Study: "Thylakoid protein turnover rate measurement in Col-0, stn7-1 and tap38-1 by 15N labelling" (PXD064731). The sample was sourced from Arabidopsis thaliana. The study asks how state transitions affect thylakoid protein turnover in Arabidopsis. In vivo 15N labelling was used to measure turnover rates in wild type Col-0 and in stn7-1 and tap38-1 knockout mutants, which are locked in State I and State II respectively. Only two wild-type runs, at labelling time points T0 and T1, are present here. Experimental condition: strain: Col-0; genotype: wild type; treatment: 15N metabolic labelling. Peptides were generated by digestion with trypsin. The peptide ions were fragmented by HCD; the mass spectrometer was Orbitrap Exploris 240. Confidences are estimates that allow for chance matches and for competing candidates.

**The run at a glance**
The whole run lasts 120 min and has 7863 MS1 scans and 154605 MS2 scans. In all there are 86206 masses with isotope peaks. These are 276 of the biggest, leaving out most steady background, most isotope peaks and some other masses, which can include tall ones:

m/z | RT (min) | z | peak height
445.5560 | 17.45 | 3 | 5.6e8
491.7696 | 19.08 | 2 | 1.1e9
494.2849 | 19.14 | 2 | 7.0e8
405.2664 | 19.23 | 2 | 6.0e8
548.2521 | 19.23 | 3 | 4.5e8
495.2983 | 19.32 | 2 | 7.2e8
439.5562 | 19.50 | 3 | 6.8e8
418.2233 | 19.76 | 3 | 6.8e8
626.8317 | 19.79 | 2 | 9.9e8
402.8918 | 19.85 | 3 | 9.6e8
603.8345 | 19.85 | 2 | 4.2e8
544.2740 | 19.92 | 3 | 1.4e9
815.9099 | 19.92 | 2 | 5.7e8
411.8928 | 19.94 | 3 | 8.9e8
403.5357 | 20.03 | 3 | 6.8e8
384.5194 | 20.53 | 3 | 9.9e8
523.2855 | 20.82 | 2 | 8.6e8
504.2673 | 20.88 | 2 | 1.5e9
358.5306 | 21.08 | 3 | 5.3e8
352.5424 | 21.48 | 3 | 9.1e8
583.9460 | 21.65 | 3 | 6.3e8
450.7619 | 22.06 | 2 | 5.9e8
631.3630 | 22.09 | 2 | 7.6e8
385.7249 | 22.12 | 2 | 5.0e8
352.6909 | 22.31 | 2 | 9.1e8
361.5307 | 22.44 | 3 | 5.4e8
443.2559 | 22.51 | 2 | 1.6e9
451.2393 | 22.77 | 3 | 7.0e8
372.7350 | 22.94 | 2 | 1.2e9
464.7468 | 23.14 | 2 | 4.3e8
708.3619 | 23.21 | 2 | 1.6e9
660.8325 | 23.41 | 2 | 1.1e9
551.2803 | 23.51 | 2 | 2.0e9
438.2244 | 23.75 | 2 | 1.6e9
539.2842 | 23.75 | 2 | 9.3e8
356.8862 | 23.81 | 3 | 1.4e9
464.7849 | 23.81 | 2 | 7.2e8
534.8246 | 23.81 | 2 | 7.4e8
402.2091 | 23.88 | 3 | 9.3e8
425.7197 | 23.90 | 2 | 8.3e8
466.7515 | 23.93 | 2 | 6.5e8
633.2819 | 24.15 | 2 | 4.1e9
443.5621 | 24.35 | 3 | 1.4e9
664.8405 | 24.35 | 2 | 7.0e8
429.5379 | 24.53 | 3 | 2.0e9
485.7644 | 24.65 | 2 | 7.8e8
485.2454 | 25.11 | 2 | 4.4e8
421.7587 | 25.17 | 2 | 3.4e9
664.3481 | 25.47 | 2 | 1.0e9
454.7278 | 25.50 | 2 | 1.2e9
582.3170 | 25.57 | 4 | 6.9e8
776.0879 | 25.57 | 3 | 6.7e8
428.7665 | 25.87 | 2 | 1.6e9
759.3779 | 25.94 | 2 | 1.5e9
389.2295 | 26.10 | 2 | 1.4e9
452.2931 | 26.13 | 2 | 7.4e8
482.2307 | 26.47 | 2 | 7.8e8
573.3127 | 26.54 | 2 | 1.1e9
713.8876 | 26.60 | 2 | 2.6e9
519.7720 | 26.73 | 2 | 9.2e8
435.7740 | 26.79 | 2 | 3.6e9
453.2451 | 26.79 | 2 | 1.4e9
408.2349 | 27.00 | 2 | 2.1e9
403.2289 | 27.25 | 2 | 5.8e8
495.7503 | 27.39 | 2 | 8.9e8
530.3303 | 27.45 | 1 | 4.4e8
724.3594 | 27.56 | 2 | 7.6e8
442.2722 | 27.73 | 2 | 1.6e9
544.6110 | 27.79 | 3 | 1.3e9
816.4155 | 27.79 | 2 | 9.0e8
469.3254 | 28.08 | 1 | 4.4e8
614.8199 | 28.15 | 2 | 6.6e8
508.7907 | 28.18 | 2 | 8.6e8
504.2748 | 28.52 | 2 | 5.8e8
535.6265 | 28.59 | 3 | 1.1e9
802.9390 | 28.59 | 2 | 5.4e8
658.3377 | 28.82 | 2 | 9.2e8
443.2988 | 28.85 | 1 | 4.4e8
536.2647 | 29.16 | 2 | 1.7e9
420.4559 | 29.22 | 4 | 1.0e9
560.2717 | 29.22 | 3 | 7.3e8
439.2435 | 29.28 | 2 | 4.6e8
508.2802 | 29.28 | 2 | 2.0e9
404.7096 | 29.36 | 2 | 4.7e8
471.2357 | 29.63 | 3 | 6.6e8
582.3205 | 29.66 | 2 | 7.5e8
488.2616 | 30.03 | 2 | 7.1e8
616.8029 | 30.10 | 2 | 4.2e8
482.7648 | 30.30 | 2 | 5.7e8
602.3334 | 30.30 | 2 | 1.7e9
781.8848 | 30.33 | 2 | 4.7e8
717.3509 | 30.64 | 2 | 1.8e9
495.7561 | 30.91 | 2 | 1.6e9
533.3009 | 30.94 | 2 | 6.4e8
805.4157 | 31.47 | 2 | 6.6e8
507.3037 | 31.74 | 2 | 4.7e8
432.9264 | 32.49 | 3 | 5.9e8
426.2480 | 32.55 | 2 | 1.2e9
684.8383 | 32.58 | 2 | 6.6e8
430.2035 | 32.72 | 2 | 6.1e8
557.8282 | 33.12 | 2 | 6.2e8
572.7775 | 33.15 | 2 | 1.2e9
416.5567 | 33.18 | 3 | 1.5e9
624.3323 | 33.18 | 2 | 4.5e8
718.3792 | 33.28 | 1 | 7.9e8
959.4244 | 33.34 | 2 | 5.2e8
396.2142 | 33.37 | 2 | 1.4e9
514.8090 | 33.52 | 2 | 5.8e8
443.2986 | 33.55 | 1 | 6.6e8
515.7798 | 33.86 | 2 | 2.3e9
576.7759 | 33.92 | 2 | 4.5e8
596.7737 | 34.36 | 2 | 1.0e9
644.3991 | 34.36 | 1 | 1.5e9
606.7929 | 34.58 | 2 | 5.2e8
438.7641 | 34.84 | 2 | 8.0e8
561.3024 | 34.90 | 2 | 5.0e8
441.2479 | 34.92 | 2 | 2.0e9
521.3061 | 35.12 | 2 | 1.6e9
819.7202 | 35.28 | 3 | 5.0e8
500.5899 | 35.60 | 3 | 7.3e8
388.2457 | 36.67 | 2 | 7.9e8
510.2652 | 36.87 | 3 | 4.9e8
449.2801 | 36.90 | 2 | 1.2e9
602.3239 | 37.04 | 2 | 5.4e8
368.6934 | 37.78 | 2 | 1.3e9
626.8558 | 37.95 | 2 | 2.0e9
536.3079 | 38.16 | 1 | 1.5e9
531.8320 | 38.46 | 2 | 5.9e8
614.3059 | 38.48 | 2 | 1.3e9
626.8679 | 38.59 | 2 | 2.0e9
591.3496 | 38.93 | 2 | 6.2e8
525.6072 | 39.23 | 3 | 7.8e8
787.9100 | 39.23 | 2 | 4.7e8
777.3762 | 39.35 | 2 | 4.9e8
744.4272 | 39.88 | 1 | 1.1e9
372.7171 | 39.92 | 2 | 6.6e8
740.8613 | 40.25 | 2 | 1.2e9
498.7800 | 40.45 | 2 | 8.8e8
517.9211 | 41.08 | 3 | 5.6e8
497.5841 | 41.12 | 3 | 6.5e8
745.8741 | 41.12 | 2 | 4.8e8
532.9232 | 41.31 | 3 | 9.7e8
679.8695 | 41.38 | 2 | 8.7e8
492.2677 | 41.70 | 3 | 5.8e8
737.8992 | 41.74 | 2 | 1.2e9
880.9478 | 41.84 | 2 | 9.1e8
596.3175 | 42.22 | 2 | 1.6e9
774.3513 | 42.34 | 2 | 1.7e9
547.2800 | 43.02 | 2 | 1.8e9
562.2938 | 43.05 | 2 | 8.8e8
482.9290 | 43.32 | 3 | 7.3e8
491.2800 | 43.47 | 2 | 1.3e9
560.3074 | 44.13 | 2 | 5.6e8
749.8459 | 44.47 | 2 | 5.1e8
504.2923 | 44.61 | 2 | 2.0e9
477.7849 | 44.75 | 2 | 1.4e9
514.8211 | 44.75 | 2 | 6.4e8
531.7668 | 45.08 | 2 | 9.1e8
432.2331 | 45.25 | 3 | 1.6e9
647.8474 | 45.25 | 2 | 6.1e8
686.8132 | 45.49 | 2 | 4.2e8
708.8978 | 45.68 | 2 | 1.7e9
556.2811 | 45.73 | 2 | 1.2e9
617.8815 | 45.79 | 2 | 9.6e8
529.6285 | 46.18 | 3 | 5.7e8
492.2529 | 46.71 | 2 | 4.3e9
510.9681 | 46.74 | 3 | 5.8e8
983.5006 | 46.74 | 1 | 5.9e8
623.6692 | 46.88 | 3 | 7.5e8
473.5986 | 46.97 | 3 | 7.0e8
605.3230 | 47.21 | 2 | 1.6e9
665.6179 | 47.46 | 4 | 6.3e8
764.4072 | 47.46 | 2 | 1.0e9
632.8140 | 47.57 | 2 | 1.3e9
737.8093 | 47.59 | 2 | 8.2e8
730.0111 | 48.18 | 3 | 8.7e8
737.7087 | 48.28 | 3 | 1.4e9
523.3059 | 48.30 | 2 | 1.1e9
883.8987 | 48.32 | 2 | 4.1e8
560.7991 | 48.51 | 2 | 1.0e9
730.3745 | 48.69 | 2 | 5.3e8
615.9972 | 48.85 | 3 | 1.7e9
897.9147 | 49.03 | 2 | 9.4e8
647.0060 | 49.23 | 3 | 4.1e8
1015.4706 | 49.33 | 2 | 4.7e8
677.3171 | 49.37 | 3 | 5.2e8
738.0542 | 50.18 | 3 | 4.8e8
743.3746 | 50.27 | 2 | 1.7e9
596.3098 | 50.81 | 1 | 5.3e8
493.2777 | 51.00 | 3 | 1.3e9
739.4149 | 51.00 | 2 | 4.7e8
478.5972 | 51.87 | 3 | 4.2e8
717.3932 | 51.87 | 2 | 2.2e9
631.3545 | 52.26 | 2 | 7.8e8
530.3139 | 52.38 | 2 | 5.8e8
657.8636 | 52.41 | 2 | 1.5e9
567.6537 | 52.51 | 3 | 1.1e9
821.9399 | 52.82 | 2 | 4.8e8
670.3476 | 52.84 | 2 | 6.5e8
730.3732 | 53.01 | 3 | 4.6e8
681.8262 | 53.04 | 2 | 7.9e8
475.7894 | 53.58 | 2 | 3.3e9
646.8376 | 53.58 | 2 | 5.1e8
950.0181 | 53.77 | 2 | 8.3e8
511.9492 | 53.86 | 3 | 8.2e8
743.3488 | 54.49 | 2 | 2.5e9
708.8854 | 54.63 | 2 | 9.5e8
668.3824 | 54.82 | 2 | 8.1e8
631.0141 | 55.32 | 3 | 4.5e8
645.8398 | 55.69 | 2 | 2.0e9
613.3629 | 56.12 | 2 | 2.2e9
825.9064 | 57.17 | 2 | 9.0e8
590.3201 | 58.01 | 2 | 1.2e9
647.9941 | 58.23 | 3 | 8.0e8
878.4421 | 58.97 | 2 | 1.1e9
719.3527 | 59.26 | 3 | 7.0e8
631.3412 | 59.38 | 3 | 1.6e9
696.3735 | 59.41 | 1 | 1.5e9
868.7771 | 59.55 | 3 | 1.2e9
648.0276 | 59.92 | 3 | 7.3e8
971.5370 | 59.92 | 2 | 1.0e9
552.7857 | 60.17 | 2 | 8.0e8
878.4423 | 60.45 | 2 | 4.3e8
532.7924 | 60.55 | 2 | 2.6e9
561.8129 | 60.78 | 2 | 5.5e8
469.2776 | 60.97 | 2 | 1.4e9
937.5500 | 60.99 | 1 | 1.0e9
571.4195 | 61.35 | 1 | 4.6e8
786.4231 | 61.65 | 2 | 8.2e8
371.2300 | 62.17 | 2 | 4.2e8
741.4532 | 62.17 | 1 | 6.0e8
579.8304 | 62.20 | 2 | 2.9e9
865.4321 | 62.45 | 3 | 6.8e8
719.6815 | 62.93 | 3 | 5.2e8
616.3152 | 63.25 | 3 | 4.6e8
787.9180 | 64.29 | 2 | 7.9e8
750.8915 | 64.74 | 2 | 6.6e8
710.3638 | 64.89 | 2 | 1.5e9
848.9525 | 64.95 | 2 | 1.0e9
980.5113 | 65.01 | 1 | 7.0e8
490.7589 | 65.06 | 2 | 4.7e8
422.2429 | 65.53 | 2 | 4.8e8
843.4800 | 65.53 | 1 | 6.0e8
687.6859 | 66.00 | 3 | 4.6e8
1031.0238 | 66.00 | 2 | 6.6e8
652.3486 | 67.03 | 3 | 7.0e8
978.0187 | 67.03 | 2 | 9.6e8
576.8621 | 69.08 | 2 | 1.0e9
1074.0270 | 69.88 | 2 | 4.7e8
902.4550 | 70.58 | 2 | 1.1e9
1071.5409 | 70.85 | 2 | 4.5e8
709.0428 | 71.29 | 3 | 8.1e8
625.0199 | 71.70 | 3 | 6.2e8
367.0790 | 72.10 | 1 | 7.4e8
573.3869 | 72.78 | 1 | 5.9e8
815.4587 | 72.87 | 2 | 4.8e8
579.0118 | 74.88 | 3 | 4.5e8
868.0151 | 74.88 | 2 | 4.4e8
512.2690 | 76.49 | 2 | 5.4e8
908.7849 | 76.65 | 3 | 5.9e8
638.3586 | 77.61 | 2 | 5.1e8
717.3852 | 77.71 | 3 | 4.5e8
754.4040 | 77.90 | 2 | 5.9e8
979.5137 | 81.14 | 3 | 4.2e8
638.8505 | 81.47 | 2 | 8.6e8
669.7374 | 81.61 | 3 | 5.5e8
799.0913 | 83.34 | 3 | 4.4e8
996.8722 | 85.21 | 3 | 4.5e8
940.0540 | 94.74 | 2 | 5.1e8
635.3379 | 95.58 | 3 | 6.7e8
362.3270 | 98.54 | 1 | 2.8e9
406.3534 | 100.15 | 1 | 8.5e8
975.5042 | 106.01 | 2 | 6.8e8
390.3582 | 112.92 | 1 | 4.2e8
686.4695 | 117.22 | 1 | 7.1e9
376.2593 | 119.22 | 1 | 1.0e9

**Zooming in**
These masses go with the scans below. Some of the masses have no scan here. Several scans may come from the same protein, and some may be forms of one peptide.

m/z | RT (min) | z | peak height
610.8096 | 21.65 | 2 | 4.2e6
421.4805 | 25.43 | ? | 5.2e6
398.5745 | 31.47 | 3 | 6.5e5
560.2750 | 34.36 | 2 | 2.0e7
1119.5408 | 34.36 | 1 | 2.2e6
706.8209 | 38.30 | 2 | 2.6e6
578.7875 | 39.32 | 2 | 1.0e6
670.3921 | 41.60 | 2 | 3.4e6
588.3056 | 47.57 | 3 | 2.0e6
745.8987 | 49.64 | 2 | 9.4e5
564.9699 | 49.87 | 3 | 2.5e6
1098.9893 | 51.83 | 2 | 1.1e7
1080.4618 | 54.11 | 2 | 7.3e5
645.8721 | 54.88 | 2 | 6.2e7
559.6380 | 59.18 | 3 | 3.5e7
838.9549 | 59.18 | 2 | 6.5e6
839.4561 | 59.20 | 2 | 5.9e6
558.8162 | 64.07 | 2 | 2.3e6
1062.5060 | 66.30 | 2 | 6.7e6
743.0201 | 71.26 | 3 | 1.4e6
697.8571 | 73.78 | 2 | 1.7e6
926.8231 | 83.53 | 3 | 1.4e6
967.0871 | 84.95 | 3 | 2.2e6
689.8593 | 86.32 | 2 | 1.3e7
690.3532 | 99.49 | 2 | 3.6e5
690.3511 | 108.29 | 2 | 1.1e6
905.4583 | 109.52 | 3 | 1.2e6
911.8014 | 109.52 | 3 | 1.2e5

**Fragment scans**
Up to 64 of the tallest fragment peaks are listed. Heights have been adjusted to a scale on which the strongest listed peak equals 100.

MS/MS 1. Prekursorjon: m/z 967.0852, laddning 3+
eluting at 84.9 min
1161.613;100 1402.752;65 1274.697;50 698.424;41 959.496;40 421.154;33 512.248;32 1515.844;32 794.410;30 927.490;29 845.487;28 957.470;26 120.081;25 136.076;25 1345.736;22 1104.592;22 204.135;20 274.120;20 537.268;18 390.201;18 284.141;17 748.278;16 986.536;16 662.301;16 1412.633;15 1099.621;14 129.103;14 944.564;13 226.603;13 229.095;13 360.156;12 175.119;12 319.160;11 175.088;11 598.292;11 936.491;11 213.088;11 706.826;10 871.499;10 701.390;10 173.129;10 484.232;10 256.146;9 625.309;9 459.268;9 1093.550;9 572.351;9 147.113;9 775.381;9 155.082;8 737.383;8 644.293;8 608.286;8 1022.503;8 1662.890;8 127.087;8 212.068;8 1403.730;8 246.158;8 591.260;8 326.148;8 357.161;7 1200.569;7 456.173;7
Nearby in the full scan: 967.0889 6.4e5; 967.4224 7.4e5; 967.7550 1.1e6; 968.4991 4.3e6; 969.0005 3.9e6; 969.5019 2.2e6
Potential peptides:
- NNPWLDPFDSGEDPDNEYGSLFADGK [99%]
Fragment matches: 512.248: PWLD internal, 794.410: y8, 957.470: y9, 120.081: imm F, 136.076: imm Y, 204.135: y2, 537.268: y5, 390.201: y4, 1412.633: y13, 129.103: y1-H2O, 229.095: b2, 360.156: DPF internal, 319.160: y3, 706.826: y13(2+), 625.309: b5, 147.113: y1, 737.383: y7, 608.286: b5-NH3, 212.068: b2-NH3, 326.148: b3, 1200.569: y11, 456.173: PDNE internal

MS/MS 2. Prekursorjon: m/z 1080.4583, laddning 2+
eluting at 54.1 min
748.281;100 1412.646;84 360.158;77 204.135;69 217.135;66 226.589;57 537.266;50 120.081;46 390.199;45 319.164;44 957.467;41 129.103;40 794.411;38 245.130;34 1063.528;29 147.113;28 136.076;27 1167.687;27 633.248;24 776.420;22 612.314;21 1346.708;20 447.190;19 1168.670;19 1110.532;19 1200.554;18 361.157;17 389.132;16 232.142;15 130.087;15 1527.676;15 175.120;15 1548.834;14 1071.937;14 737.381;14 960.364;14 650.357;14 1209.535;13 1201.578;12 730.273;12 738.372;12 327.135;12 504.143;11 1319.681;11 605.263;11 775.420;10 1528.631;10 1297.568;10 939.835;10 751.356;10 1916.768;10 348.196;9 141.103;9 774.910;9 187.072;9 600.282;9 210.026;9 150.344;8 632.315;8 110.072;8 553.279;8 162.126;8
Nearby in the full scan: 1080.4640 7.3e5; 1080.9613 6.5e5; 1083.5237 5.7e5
Against scan 1, this peptide measures about 739.33 Da lighter. The peaks in common include scan 1's y3, y4, y5, y7, y8, y9, y11 and y13.
Potential peptides:
- PFDSGEDPDNEYGSLFADGK [99%]
Fragment matches: 748.281: b7, 1412.646: y13, 360.158: b3, 204.135: y2, 217.135: a2, 537.266: y5, 120.081: imm F, 390.199: y4, 319.164: y3, 957.467: y9, 129.103: y1-H2O, 794.411: y8, 245.130: b2, 147.113: y1, 136.076: imm Y, 633.248: b6, 447.190: b4, 1200.554: y11, 389.132: DSGE internal, 130.087: y1-NH3, 1527.676: y14, 1071.937: precursor-NH3(2+), 737.381: y7, 960.364: b9, 650.357: y6, 730.273: b7-H2O, 605.263: a6, 1297.568: y12-H2O, 348.196: SLF internal, 187.072: GE internal

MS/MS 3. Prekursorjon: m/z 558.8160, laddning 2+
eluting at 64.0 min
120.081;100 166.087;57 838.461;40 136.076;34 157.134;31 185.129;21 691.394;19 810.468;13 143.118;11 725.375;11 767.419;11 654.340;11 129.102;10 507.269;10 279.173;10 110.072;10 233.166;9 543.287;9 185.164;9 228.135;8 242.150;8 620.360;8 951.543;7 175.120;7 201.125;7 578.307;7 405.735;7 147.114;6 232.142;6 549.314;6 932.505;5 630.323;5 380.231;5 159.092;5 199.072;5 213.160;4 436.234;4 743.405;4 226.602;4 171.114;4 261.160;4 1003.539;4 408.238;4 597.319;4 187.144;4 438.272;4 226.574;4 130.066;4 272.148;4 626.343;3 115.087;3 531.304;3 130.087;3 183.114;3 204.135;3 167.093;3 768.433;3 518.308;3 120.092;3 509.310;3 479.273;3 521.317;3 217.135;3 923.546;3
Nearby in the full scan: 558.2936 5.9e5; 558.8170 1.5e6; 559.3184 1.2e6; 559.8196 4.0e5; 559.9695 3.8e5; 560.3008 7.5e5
Potential peptides:
- LAGLGHAAFLF [99%]
Fragment matches: 120.081: imm F, 166.087: y1, 838.461: b9, 157.134: a2, 185.129: b2, 691.394: b8, 810.468: a9, 143.118: GL-CO internal, 279.173: y2, 110.072: imm H, 228.135: GLG internal, 242.150: b3, 620.360: b7, 951.543: b10, 549.314: b6, 932.505: y9, 171.114: GL internal, 261.160: y2-H2O, 1003.539: y10, 531.304: b6-H2O, 167.093: y1 M+1, 521.317: a6, 923.546: a10

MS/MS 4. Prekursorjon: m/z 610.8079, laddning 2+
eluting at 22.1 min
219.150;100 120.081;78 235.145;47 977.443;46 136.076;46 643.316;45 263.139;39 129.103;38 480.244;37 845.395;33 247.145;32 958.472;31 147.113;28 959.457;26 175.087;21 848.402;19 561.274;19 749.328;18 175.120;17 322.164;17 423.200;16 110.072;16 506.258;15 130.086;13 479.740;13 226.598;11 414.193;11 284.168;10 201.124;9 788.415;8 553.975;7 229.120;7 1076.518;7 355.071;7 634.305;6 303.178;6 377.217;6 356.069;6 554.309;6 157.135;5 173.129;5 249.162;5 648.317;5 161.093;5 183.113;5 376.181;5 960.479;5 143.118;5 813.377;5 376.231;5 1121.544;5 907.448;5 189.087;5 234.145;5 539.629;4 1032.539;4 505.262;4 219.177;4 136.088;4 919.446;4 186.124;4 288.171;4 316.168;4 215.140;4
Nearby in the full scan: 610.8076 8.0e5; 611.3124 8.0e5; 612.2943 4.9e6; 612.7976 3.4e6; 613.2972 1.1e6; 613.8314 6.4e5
Potential peptides: none found

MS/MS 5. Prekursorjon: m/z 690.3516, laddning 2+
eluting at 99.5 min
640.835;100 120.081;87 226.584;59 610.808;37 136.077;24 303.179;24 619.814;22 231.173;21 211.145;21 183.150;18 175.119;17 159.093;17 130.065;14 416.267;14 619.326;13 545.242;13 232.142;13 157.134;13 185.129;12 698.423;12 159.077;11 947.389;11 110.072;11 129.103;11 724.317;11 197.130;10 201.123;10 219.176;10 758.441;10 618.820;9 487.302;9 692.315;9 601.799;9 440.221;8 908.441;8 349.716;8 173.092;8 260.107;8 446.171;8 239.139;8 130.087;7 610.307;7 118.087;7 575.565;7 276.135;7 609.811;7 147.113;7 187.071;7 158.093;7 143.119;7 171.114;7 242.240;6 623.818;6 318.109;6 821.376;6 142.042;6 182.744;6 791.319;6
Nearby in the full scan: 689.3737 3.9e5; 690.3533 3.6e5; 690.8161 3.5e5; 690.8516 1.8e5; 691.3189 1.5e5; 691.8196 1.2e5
Potential peptides:
- N[Deamidated]AMQVFEGSLALV [80%]
Fragment matches: 120.081: imm F, 231.173: y2, 545.242: b5, 159.077: a2, 947.389: b9-H2O, 692.315: b6, 446.171: b4, 118.087: y1, 187.071: b2, 318.109: b3

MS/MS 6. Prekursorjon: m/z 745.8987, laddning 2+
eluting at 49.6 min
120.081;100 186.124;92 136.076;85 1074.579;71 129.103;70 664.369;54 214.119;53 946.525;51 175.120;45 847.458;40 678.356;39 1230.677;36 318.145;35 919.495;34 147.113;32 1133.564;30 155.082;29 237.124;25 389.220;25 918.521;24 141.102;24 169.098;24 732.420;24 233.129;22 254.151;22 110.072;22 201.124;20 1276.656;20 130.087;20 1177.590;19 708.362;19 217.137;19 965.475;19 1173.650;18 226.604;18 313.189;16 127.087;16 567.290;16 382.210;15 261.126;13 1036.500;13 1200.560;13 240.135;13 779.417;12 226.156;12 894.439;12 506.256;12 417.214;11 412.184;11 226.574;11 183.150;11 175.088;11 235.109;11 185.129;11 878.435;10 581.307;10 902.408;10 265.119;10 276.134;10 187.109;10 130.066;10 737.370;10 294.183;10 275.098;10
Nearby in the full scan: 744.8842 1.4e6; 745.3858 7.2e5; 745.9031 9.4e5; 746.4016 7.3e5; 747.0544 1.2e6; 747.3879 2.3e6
Potential peptides:
- YPGVQVDILTTER [99%]
Fragment matches: 136.076: imm Y, 1074.579: y9, 664.369: y12(2+), 946.525: y8, 175.120: y1, 847.458: y7, 1230.677: y11, 318.145: b3, 389.220: a4, 732.420: y6, 233.129: a2, 254.151: PGV internal, 1173.650: y10, 382.210: PGVQ internal, 261.126: b2, 506.256: y4, 417.214: b4, 737.370: precursor-NH3(2+)

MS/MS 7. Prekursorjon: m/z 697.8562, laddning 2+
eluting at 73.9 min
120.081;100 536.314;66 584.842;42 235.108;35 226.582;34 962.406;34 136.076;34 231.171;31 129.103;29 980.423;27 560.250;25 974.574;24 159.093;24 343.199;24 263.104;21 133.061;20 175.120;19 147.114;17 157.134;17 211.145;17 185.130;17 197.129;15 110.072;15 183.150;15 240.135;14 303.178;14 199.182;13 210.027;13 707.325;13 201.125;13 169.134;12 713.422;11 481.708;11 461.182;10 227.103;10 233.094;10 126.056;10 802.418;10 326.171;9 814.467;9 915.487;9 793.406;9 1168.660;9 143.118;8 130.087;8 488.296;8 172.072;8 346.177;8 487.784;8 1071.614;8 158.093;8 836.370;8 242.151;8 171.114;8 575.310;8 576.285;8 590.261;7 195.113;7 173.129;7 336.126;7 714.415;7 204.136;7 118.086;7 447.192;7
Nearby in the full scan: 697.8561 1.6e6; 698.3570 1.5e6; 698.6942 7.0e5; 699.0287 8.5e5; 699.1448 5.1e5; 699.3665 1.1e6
Potential peptides:
- NAM[Oxidation]QVFEGSLALV [99%]
Fragment matches: 120.081: imm F, 962.406: b9-H2O, 231.171: y2, 980.423: b9, 560.250: b5, 707.325: b6, 461.182: b4, 158.093: a2, 836.370: b7, 118.086: y1

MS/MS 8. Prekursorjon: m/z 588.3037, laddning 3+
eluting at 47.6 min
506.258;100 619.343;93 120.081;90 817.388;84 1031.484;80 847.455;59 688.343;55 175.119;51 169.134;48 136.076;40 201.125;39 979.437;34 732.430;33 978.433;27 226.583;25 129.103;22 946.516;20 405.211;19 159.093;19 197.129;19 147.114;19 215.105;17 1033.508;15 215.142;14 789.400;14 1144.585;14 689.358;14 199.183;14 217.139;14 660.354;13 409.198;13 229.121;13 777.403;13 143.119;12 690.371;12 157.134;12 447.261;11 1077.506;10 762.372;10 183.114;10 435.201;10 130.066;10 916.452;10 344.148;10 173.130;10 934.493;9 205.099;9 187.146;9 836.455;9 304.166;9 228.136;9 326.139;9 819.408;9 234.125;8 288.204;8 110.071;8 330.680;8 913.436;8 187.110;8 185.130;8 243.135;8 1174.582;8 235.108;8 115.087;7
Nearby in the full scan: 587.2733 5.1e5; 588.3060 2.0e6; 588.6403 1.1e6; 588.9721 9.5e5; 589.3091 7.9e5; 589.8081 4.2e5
Compared with scan 6, this peptide measures about 272.11 Da heavier. The peaks in common include scan 6's y1, y4, y6, y7 and y8.
Potential peptides:
- DRYPGVQ[Deamidated]VDILTTER [99%]
Fragment matches: 506.258: y4, 619.343: y5, 817.388: b7, 1031.484: b9, 847.455: y7, 688.343: b6, 175.119: y1, 136.076: imm Y, 201.125: VQ[Deamidated]-CO internal, 732.430: y6, 946.516: y8, 405.211: y3, 197.129: LT-H2O internal, 215.105: VD internal, 215.142: LT internal, 660.354: a6, 409.198: b7(2+), 229.121: VQ[Deamidated] internal, 435.201: b3, 916.452: b8, 344.148: Q[Deamidated]VD internal, 187.146: LT-CO internal, 304.166: y2, 187.110: VD-CO internal

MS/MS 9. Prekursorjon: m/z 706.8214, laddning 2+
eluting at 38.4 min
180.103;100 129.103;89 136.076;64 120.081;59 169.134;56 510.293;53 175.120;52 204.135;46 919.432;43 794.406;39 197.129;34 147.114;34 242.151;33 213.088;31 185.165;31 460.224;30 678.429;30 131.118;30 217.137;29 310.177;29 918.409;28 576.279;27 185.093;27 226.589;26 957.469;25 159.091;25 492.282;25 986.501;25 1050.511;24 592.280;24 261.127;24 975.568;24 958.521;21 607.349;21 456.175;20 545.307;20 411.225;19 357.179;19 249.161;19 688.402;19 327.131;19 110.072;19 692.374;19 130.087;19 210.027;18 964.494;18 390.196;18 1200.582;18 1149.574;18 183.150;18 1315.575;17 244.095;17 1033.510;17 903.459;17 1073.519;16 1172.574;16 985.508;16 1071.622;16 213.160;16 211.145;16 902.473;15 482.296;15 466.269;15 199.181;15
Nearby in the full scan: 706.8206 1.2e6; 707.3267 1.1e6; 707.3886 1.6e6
Compared with scan 2, this peptide measures about 747.27 Da lighter. The peaks in common include that scan's y1, y2, y4, y8 and y9. Shifted by that mass: that scan's b9 to 213.088 (b2 here).
Potential peptides:
- PDNEYGSLFADGK [99%]
Fragment matches: 129.103: y1-H2O, 136.076: imm Y, 120.081: imm F, 204.135: y2, 794.406: y8, 147.114: y1, 213.088: b2, 185.093: a2, 957.469: y9, 456.175: b4, 327.131: b3, 130.087: y1-NH3, 390.196: y4, 1315.575: y12, 244.095: ADG internal

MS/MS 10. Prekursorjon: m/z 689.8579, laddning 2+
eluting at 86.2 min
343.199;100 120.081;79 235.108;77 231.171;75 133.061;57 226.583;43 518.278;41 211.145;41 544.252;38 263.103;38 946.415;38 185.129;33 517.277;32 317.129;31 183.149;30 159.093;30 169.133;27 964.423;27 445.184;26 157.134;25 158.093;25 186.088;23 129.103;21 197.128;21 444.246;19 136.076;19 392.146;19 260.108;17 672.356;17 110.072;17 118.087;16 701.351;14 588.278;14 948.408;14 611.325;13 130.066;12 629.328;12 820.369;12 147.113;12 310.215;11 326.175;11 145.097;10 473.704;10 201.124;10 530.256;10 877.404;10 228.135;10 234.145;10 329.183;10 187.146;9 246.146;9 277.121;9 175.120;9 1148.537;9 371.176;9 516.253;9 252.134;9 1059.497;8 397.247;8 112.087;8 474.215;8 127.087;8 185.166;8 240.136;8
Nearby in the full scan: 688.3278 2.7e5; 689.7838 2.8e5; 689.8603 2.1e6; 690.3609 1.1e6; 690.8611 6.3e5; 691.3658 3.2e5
Against scan 7, the neutral mass is about 16.00 Da lighter. Recurring here: scan 7's y1 and y2. Shifted by that mass: scan 7's b4 to 445.184, b5 to 544.252, b7 to 820.369, b9 to 964.423.
Potential peptides:
- NAMQVFEGSLALV [99%]
Fragment matches: 120.081: imm F, 231.171: y2, 544.252: b5, 946.415: b9-H2O, 317.129: b3, 964.423: b9, 445.184: b4, 158.093: a2, 186.088: b2, 118.087: y1, 820.369: b7, 329.183: GSLA internal, 1148.537: b11, 1059.497: b10-H2O

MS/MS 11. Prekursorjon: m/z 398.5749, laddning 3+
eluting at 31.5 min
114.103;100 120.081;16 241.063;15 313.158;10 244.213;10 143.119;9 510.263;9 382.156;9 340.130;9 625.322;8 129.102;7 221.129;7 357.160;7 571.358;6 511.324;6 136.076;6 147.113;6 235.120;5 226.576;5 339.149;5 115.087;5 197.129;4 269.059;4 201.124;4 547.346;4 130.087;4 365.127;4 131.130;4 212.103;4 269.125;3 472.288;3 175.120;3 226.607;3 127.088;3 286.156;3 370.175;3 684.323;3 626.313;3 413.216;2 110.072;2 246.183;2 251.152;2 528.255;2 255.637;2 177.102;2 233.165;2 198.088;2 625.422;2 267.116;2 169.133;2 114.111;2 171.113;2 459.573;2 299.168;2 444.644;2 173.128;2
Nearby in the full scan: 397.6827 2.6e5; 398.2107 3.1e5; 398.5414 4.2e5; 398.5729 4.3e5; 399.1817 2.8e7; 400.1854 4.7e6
Potential peptides:
- KPVFVIPHEK [50%]
Fragment matches: 120.081: imm F, 510.263: y4, 129.102: y1-H2O, 571.358: b5, 147.113: y1, 130.087: y1-NH3, 472.288: b4, 413.216: y3, 110.072: imm H, 255.637: y4(2+)

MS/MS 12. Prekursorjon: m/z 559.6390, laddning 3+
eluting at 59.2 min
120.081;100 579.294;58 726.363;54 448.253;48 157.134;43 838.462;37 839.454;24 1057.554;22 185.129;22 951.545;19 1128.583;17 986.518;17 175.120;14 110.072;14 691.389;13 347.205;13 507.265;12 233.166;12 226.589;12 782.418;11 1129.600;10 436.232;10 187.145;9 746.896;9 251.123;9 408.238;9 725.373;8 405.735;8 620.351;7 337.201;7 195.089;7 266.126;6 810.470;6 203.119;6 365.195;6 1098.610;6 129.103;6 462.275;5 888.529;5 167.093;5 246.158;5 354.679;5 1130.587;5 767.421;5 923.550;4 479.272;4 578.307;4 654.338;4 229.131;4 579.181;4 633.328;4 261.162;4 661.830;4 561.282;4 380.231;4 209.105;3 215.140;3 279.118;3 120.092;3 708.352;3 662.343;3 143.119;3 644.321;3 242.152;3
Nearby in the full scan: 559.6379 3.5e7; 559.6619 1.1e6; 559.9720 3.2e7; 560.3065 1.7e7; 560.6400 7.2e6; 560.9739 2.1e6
Against scan 3, this peptide measures about 560.28 Da heavier. The peaks in common include that scan's b2, b3, b7, b8, b9 and b10. Moved by the same mass: scan 3's y1 to 726.363 (y6 here), y2 to 839.454 (y7 here).
Potential peptides:
- LAGLGHAAFLFMTTAR [99%]
Fragment matches: 120.081: imm F, 579.294: y5, 726.363: y6, 448.253: y4, 157.134: a2, 838.462: b9, 839.454: y7, 1057.554: y9, 185.129: b2, 951.545: b10, 1128.583: y10, 986.518: y8, 175.120: y1, 110.072: imm H, 691.389: b8, 347.205: y3, 233.166: FL-CO internal, 782.418: y15(2+), 746.896: y14(2+), 251.123: FM-CO internal, 620.351: b7, 195.089: GH internal, 266.126: GHA internal, 810.470: a9, 365.195: GLGH internal, 1098.610: b11, 167.093: GH-CO internal, 246.158: y2, 354.679: y6-H2O(2+), 923.550: a10, 229.131: y2-NH3, 633.328: y11(2+), 261.162: FL internal, 561.282: y5-H2O, 209.105: HA internal, 279.118: FM internal, 708.352: y6-H2O, 242.152: b3

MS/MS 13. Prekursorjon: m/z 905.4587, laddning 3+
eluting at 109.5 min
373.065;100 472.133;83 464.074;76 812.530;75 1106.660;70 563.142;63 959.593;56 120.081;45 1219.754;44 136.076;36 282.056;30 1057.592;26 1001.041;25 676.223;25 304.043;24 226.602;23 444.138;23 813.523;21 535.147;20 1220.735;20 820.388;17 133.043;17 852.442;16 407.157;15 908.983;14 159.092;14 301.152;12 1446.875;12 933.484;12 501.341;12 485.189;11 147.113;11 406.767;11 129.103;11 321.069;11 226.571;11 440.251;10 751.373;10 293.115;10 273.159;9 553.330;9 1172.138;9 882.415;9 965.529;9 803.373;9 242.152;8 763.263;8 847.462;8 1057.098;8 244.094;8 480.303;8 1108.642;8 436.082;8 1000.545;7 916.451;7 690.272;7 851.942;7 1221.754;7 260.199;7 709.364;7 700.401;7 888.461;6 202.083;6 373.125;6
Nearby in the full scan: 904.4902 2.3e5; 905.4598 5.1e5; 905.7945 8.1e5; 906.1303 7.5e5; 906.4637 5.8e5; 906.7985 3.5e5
Potential peptides:
- C[Pyro-carbamidomethyl]C[Carbamidomethyl]C[Carbamidomethyl]VISGGVYENLLFFPTIQLIK [90%]
Fragment matches: 464.074: b3, 812.530: y7, 1106.660: y9, 563.142: b4, 959.593: y8, 120.081: imm F, 1219.754: y10, 136.076: imm Y, 676.223: b5, 304.043: b2, 535.147: a4, 133.043: imm C(cam), 407.157: YEN internal, 301.152: SGGV internal, 1446.875: y12, 501.341: y4, 147.113: y1, 406.767: y7(2+), 129.103: y1-H2O, 321.069: C[Carbamidomethyl]C[Carbamidomethyl] internal, 440.251: PTIQ internal, 293.115: YE internal, 242.152: IQ internal, 763.263: b6, 244.094: EN internal, 480.303: y8(2+), 436.082: a3, 260.199: y2, 202.083: SGG internal

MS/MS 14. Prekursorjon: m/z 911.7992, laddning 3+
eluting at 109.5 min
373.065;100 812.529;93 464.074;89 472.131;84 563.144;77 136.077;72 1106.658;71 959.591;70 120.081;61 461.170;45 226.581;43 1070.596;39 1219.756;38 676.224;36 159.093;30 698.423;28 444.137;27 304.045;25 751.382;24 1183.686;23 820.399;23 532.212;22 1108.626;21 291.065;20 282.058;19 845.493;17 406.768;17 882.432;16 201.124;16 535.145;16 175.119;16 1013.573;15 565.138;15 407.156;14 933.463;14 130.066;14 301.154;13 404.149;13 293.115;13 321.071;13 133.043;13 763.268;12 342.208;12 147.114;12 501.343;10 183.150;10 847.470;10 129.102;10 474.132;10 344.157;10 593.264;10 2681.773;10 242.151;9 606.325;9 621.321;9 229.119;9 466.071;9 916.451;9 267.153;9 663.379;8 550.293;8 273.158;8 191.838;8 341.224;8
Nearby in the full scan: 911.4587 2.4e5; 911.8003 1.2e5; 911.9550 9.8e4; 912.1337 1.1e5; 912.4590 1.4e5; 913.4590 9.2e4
Potential peptides:
- C[Carbamidomethyl]C[Carbamidomethyl]C[Carbamidomethyl]VISGGVYENLLFFPTIQLIK selected as M+2 [85%]
Fragment matches: 812.529: y7, 136.077: imm Y, 1106.658: y9, 959.591: y8, 120.081: imm F, 1219.756: y10, 406.768: y7(2+), 407.156: YEN internal, 301.154: SGGV internal, 321.071: b2, 133.043: a1, 147.114: y1, 501.343: y4, 129.102: y1-H2O

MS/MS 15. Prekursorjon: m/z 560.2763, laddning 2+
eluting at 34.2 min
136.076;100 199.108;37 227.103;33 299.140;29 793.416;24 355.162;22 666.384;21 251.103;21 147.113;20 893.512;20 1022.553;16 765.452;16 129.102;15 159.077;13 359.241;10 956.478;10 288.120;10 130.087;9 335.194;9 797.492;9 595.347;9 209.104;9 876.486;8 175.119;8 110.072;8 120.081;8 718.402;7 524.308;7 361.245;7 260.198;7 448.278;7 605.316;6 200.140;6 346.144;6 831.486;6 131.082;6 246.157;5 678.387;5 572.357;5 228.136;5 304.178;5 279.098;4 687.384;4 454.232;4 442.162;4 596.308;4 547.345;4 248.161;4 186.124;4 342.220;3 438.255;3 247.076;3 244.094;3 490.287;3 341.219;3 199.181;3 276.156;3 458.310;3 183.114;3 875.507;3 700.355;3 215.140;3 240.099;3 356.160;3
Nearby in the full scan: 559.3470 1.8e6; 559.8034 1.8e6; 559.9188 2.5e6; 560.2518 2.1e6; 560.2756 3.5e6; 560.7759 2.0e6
Potential peptides:
- YYDMVLSTK [99%]
Fragment matches: 136.076: imm Y, 299.140: a2, 793.416: y7, 147.113: y1, 129.102: y1-H2O, 956.478: y8, 130.087: y1-NH3, 335.194: y3, 448.278: y4, 346.144: DMV internal, 678.387: y6, 442.162: b3, 547.345: y5, 248.161: y2

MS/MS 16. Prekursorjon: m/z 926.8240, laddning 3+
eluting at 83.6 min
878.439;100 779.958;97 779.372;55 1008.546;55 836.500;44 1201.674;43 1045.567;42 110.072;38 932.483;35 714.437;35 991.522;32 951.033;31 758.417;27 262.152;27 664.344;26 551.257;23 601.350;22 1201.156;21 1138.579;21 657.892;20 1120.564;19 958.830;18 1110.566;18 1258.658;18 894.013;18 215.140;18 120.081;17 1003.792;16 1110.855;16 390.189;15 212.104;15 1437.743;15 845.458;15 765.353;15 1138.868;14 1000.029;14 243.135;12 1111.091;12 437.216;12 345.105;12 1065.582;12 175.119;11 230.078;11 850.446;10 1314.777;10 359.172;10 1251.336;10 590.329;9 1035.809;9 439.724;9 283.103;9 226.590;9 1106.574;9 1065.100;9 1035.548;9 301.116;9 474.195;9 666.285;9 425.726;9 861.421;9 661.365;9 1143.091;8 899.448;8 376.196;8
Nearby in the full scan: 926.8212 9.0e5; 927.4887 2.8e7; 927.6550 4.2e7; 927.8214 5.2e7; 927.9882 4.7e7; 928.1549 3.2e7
Potential peptides:
- ELSDMLLTDTVLQHAVLPEAALGADR [55%]
Fragment matches: 1045.567: y20(2+), 110.072: imm H, 215.140: a2, 243.135: b2, 175.119: y1, 899.448: y9

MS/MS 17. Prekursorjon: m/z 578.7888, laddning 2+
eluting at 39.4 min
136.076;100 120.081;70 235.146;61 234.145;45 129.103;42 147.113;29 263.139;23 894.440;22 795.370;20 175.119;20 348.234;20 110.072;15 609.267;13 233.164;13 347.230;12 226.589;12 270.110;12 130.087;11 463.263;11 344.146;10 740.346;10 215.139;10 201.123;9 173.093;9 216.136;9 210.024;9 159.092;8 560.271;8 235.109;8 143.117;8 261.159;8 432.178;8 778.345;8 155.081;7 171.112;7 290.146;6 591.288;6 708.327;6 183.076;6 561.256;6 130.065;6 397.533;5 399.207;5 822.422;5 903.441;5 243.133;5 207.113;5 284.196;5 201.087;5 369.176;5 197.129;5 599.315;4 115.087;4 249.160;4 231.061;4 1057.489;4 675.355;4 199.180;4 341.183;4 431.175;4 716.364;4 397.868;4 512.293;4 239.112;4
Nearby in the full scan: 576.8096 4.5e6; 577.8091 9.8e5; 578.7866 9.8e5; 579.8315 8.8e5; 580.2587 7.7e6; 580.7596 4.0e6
Potential peptides:
- VYVSVFGDDR [99%]
Fragment matches: 136.076: imm Y, 120.081: imm F, 235.146: a2, 263.139: b2, 894.440: y8, 795.370: y7, 175.119: y1, 609.267: y5, 778.345: y7-NH3, 290.146: y2, 708.327: y6, 231.061: DD internal, 1057.489: y9

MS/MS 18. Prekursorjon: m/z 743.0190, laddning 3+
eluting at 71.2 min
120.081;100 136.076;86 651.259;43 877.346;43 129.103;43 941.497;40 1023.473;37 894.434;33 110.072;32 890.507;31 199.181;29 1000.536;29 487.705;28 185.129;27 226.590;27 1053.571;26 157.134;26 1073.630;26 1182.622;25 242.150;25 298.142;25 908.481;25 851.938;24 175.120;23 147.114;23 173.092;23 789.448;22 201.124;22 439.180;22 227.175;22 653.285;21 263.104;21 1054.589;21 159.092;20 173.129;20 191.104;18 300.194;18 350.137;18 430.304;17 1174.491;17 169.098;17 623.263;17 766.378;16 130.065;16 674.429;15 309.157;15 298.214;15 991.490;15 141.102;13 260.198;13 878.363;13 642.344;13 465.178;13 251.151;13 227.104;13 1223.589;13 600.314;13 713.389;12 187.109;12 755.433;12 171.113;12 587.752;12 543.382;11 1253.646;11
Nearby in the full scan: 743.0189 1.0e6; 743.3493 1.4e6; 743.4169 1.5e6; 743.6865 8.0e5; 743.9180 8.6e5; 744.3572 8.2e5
Potential peptides:
- PDDHWPEPAEYTDMIGLLK [99%]
Fragment matches: 136.076: imm Y, 651.259: b5, 877.346: b7, 129.103: y1-H2O, 110.072: imm H, 890.507: y8, 487.705: b8(2+), 1053.571: y9, 1182.622: y10, 298.142: EPA internal, 147.114: y1, 789.448: y7, 439.180: b7(2+), 159.092: imm W, 430.304: y4, 1174.491: b10, 623.263: a5, 674.429: y6, 260.198: y2, 465.178: b4, 587.752: b10(2+), 543.382: y5, 1253.646: y11

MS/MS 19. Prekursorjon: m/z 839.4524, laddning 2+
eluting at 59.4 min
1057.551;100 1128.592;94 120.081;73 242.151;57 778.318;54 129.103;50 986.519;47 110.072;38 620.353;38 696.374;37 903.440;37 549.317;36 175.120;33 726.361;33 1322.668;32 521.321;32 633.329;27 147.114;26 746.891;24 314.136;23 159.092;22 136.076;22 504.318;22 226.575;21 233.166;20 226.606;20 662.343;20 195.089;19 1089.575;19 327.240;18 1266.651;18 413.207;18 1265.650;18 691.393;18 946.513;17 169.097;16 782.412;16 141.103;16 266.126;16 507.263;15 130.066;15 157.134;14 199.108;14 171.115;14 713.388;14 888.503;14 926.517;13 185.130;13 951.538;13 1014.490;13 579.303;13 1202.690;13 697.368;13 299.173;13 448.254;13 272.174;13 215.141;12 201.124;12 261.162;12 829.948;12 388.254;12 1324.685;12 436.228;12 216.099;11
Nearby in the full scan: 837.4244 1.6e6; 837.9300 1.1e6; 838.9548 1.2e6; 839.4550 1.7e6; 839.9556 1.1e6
Potential peptides:
- LAGLGHAAFLFMTTAR selected as M+1 [99%]
Fragment matches: 1057.551: y9, 1128.592: y10, 120.081: imm F, 242.151: b3, 986.519: y8, 110.072: imm H, 620.353: b7, 549.317: b6, 175.120: y1, 726.361: y6, 1322.668: y12, 521.321: a6, 633.329: y11(2+), 746.891: y14(2+), 233.166: FL-CO internal, 195.089: GH internal, 1266.651: y11 M+1, 1265.650: y11, 691.393: b8, 782.412: y15(2+), 266.126: GHA internal, 157.134: a2, 171.115: GL internal, 185.130: b2, 951.538: b10, 579.303: y5, 299.173: AGLG internal, 448.254: y4, 261.162: FL internal, 829.948: precursor-H2O(2+)

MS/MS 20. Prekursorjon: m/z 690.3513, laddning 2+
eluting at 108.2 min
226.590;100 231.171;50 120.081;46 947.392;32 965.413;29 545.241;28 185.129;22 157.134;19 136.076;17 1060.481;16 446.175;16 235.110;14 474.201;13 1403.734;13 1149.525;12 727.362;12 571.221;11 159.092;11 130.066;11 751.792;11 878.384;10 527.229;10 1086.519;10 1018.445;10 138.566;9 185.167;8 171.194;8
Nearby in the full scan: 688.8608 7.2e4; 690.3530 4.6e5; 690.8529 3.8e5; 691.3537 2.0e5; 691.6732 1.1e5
Compared with scan 10, this peptide measures about 0.99 Da heavier. Shared peaks include scan 10's y2. Moved by the same mass: scan 10's b4 to 446.175, b5 to 545.241, b9 to 965.413, b11 to 1149.525.
Potential peptides:
- N[Deamidated]AMQVFEGSLALV [75%]
- NAMQ[Deamidated]VFEGSLALV [15%]
Fragment matches under the best match: 231.171: y2, 120.081: imm F, 947.392: b9-H2O, 965.413: b9, 545.241: b5, 185.129: LA internal, 157.134: LA-CO internal, 1060.481: b10-H2O, 446.175: b4, 1149.525: b11, 878.384: b8, 527.229: b5-H2O

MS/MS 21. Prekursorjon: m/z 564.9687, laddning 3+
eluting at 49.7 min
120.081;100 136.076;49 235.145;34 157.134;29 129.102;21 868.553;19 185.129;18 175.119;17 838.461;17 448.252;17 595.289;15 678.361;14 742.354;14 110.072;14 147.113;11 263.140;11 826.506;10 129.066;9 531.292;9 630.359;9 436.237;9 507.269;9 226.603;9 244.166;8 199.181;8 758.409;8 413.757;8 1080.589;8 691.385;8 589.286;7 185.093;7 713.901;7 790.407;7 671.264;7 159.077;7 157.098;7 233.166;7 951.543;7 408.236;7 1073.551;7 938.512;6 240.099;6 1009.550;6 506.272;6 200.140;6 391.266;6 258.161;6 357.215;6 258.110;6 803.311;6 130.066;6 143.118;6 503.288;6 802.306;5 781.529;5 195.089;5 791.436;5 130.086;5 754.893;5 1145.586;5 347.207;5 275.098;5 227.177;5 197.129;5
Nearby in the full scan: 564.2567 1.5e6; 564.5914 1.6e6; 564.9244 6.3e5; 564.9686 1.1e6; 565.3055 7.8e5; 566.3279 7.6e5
Compared with scan 12, the neutral mass is about 15.99 Da heavier. Shared peaks include that scan's b2, b8, b9, b10, y1, y3 and y4. Moved by the same mass, divided by the ion's charge: that scan's y5 to 595.289, y6 to 742.354, y9 to 1073.551, y14(2+) to 754.893, y15(2+) to 790.407.
Potential peptides:
- LAGLGHAAFLFM[Oxidation]TTAR [99%]
Fragment matches: 120.081: imm F, 157.134: a2, 185.129: b2, 175.119: y1, 838.461: b9, 448.252: y4, 595.289: y5, 678.361: y6-CH4SO, 742.354: y6, 110.072: imm H, 531.292: y5-CH4SO, 758.409: y15-CH4SO(2+), 1080.589: b11-H2O, 691.385: b8, 790.407: y15(2+), 951.543: b10, 1073.551: y9, 938.512: y8-CH4SO, 1009.550: y9-CH4SO, 754.893: y14(2+), 347.207: y3

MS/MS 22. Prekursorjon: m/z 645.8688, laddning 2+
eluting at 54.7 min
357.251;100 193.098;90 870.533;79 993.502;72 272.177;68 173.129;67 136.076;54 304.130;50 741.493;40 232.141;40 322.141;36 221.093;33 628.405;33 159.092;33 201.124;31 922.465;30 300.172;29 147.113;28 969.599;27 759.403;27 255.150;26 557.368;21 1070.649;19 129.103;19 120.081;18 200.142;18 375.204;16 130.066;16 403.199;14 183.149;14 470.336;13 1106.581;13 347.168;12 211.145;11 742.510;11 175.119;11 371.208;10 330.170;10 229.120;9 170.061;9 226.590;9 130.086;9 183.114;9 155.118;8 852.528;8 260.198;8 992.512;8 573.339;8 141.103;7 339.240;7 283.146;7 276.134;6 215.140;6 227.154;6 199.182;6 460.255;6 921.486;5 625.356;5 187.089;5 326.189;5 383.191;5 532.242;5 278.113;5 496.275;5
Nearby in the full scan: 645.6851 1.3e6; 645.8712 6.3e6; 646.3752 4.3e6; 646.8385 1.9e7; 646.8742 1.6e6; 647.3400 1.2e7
Potential peptides:
- GYTVELASLPLK [99%]
Fragment matches: 357.251: y3, 193.098: a2, 870.533: y8, 173.129: TV-CO internal, 136.076: imm Y, 304.130: b3-H2O, 741.493: y7, 322.141: b3, 221.093: b2, 628.405: y6, 201.124: TV internal, 147.113: y1, 969.599: y9, 557.368: y5, 1070.649: y10, 129.103: y1-H2O, 403.199: b4-H2O, 183.149: LP-CO internal, 470.336: y4, 211.145: LP internal, 330.170: TVE internal, 229.120: VE internal, 130.086: y1-NH3, 183.114: TV-H2O internal, 852.528: y8-H2O, 260.198: y2, 339.240: y3-H2O, 532.242: b5-H2O

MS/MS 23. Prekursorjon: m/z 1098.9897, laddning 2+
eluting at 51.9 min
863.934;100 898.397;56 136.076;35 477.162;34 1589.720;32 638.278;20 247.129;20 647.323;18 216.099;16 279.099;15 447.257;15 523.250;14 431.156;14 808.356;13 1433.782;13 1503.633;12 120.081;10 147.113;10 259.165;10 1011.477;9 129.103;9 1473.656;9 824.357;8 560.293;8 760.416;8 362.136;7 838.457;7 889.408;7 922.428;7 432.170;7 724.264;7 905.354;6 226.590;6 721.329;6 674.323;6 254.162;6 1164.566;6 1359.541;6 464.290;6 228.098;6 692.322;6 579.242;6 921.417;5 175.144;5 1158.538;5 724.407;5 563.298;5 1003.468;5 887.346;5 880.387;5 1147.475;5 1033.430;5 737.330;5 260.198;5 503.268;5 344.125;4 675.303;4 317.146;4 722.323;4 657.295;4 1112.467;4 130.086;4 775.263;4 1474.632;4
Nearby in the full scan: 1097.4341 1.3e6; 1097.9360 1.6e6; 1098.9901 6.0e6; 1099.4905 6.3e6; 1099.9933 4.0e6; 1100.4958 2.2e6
Potential peptides:
- [Gln->pyro-Glu]-QDEDPRPPDNPDNPYGFLK [90%]
Fragment matches: 863.934: y15(2+), 136.076: imm Y, 447.257: y4-NH3, 120.081: imm F, 147.113: y1, 129.103: y1-H2O, 838.457: y7, 1164.566: y10, 1359.541: b12, 464.290: y4, 724.407: y6, 563.298: PRPPD internal, 887.346: b16-NH3(2+), 1147.475: b10, 1033.430: b9, 260.198: y2, 130.086: y1-NH3

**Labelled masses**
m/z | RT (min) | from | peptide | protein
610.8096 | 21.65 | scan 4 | no label | -
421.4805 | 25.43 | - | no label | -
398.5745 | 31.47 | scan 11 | KPVFVIPHEK (only a guess) | PNSB1, if the peptide is right
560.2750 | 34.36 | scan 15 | YYDMVLSTK | PNSB1
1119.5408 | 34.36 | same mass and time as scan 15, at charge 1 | YYDMVLSTK | PNSB1
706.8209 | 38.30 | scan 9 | PDNEYGSLFADGK | PNSB1
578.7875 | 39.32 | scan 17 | VYVSVFGDDR | At4g34730
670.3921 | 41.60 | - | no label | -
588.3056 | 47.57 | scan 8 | DRYPGVQ[Deamidated]VDILTTER | PNSB1
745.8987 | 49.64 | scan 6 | YPGVQVDILTTER | PNSB1
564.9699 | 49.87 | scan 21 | LAGLGHAAFLFM[Oxidation]TTAR | PNSB1
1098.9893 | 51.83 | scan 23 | [Gln->pyro-Glu]-QDEDPRPPDNPDNPYGFLK | PNSB1
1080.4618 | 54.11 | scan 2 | PFDSGEDPDNEYGSLFADGK | PNSB1
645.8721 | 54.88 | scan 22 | GYTVELASLPLK | PNSB1
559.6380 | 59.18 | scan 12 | LAGLGHAAFLFMTTAR | PNSB1
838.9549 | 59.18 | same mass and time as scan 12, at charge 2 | LAGLGHAAFLFMTTAR | PNSB1
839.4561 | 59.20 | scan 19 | LAGLGHAAFLFMTTAR selected as M+1 | PNSB1
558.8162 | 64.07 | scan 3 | LAGLGHAAFLF | PNSB1
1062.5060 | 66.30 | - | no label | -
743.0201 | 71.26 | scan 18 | PDDHWPEPAEYTDMIGLLK | PNSB1
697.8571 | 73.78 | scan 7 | NAM[Oxidation]QVFEGSLALV | PNSB1
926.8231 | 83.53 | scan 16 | ELSDMLLTDTVLQHAVLPEAALGADR (uncertain) | At4g34730, if the peptide is right
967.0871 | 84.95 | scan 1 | NNPWLDPFDSGEDPDNEYGSLFADGK | PNSB1
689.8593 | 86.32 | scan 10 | NAMQVFEGSLALV | PNSB1
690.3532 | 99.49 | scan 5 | N[Deamidated]AMQVFEGSLALV (uncertain) | PNSB1, if the peptide is right
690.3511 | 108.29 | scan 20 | N[Deamidated]AMQVFEGSLALV (site uncertain) | PNSB1
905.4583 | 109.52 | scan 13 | C[Pyro-carbamidomethyl]C[Carbamidomethyl]C[Carbamidomethyl]VISGGVYENLLFFPTIQLIK | PNSB1
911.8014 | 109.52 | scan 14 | C[Carbamidomethyl]C[Carbamidomethyl]C[Carbamidomethyl]VISGGVYENLLFFPTIQLIK selected as M+2 | PNSB1

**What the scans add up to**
- Scans 1, 2, 3, 6, 7, 8, 9, 10, 12, 13, 14, 15, 18, 19, 20, 21, 22 and 23: 13 peptides of Photosynthetic NDH subunit of subcomplex B 1, chloroplastic (PNSB1, Q9S9N6). These scans cover residues 51-95, 99-110, 118-155, 174-192, 195-219 and 449-461 of its 461 residues. Scans 5 and 11 may belong here too.